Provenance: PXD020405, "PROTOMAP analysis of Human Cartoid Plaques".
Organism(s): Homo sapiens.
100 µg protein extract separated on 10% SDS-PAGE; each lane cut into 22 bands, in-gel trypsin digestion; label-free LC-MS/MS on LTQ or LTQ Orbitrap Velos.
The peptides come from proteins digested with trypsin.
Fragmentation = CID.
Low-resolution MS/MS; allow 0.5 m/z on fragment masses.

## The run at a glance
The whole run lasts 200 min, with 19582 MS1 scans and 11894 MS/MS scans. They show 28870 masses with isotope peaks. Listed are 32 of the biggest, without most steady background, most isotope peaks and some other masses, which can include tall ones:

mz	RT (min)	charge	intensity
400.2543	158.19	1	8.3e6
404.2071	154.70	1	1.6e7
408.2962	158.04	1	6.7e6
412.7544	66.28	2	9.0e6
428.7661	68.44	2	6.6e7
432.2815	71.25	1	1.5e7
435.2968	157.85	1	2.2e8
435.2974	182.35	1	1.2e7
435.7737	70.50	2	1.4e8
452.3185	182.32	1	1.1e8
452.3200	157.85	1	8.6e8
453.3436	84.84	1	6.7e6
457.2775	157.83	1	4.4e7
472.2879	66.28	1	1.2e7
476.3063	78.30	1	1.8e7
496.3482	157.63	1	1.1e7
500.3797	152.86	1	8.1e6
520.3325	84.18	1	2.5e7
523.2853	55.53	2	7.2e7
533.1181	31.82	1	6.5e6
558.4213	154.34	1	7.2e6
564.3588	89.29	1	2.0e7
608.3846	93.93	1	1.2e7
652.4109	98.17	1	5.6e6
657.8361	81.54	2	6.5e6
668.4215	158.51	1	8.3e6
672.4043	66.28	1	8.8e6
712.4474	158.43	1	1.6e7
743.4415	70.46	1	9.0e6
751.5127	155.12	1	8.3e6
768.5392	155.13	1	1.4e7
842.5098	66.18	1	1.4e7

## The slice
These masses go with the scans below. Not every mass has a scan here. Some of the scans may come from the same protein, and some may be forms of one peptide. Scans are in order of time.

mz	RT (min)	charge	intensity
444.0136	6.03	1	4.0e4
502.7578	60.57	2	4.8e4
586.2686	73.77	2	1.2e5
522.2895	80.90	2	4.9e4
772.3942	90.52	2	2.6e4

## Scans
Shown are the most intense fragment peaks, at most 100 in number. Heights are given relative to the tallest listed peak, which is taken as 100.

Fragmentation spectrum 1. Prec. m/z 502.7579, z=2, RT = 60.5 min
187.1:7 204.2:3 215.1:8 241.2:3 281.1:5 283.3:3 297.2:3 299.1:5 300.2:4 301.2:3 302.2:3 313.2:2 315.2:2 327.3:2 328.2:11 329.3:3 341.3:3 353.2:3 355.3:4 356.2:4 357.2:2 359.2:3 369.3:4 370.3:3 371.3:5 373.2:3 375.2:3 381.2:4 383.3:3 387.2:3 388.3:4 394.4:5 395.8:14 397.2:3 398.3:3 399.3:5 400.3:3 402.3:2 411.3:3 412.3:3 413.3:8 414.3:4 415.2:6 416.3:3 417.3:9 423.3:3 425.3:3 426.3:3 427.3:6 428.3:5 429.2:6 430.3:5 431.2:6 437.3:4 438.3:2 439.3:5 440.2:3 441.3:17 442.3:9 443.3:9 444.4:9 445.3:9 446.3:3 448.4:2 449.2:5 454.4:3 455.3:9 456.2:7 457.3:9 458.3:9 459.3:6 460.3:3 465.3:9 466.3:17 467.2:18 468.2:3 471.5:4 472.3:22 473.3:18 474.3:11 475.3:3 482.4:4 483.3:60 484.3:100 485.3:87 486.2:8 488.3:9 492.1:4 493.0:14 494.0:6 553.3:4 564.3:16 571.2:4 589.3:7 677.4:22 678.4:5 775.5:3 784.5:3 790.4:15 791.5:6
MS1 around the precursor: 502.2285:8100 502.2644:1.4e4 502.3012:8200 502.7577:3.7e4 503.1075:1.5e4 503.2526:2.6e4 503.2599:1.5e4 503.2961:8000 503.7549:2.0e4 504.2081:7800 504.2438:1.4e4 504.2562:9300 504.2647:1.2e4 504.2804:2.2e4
Best candidate: DVIIADC[+71.0371]GK (0.40)
Peak identities: 204.2 = y2, 215.1 = b2, 328.2 = b3, 395.8 = y7^2+, 423.3 = b4-18, 441.3 = b4, 564.3 = y5, 677.4 = y6, 678.4 = y6 13C, 790.4 = y7, 791.5 = y7 13C

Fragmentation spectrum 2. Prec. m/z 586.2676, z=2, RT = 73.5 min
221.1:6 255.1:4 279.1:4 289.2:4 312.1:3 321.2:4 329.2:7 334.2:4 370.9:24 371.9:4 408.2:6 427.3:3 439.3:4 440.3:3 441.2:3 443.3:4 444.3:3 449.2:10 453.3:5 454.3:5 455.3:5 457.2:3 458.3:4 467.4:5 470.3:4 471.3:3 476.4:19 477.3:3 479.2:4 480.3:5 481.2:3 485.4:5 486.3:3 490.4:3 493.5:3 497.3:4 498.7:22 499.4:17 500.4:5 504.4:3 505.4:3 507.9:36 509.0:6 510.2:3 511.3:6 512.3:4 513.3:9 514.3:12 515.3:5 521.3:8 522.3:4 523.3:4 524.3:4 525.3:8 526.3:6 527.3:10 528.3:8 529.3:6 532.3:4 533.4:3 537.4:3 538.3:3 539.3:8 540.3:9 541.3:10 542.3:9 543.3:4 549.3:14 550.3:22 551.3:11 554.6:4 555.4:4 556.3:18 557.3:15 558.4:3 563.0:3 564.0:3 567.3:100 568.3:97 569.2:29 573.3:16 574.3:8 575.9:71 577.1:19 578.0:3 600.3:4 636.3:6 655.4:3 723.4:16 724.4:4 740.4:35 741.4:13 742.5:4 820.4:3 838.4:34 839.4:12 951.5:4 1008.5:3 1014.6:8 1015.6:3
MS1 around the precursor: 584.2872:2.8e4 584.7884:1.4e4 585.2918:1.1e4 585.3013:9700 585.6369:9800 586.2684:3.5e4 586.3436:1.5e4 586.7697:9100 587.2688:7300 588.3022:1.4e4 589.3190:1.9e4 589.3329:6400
Best candidate: YGLDSDLSC[+71.0371]K (0.40)
Peak identities: 221.1 = b2, 321.2 = y2, 334.2 = b3, 408.2 = y3, 449.2 = b4, 476.4 = y8^2+, 521.3 = y4, 636.3 = y5, 723.4 = y6, 724.4 = y6 13C, 820.4 = y7-18, 838.4 = y7, 839.4 = y7 13C, 951.5 = y8, 1008.5 = y9

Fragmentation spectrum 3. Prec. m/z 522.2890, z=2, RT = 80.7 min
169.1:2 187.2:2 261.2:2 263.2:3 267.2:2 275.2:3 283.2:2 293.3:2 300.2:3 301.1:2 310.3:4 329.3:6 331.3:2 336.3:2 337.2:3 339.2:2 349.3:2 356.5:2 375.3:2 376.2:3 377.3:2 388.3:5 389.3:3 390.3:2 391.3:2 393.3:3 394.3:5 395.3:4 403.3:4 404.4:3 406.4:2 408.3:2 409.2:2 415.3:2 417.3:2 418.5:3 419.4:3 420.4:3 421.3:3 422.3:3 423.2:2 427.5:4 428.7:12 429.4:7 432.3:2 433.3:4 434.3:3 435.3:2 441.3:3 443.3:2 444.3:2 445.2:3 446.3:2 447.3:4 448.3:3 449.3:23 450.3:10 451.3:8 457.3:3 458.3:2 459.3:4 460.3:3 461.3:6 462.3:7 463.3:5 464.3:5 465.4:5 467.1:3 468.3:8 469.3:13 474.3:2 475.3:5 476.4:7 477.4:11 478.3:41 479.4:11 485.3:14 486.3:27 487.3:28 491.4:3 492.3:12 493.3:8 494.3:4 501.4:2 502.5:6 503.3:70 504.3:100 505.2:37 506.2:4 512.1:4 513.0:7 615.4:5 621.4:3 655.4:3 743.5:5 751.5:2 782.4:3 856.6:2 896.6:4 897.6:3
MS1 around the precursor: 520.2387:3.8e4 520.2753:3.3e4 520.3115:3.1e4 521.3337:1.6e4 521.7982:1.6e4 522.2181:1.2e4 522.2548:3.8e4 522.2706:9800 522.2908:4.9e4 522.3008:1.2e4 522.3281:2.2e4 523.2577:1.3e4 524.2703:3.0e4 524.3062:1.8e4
Best candidate: unassigned

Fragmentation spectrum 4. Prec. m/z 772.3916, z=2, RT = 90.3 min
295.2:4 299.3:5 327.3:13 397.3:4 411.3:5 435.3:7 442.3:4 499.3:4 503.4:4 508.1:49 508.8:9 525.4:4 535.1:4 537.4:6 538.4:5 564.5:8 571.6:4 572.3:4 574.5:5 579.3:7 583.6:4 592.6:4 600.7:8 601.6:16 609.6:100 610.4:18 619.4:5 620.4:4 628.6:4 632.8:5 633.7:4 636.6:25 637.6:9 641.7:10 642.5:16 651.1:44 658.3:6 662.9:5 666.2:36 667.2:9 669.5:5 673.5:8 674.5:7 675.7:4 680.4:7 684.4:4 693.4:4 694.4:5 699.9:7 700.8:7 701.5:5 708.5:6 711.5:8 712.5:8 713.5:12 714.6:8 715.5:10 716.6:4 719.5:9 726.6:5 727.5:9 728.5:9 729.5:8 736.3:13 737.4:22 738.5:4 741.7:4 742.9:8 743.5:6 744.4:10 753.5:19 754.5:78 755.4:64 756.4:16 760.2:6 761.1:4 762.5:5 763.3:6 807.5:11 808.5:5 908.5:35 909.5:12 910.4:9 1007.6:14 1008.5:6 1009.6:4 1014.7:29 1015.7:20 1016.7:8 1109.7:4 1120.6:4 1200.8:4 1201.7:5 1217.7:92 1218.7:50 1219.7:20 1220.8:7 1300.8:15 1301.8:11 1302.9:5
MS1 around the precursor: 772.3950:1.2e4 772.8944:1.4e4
Best candidate: VNIPLVTNEEC[+57.0215]QK (0.99)
Peak identities: 299.3 = a3, 327.3 = b3, 435.3 = y3, 537.4 = b5, 564.5 = y4, 609.6 = y10^2+, 636.6 = b6, 637.6 = b6 13C, 666.2 = y11^2+, 693.4 = y5, 719.5 = b7-18, 737.4 = b7, 738.5 = b7 13C, 807.5 = y6, 808.5 = y6 13C, 908.5 = y7, 909.5 = y7 13C, 1007.6 = y8, 1008.5 = y8 13C, 1109.7 = b10, 1120.6 = y9, 1217.7 = y10, 1218.7 = y10 13C

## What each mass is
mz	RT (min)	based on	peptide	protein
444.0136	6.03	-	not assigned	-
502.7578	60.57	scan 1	DVIIADC[+71.0371]GK (only a guess)	PPIB, if the peptide is right
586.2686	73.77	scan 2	YGLDSDLSC[+71.0371]K (only a guess)	SERPINF1, if the peptide is right
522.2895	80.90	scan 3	not assigned	-
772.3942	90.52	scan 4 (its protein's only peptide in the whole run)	VNIPLVTNEEC[+57.0215]QK	KLKB1 (rests on one peptide)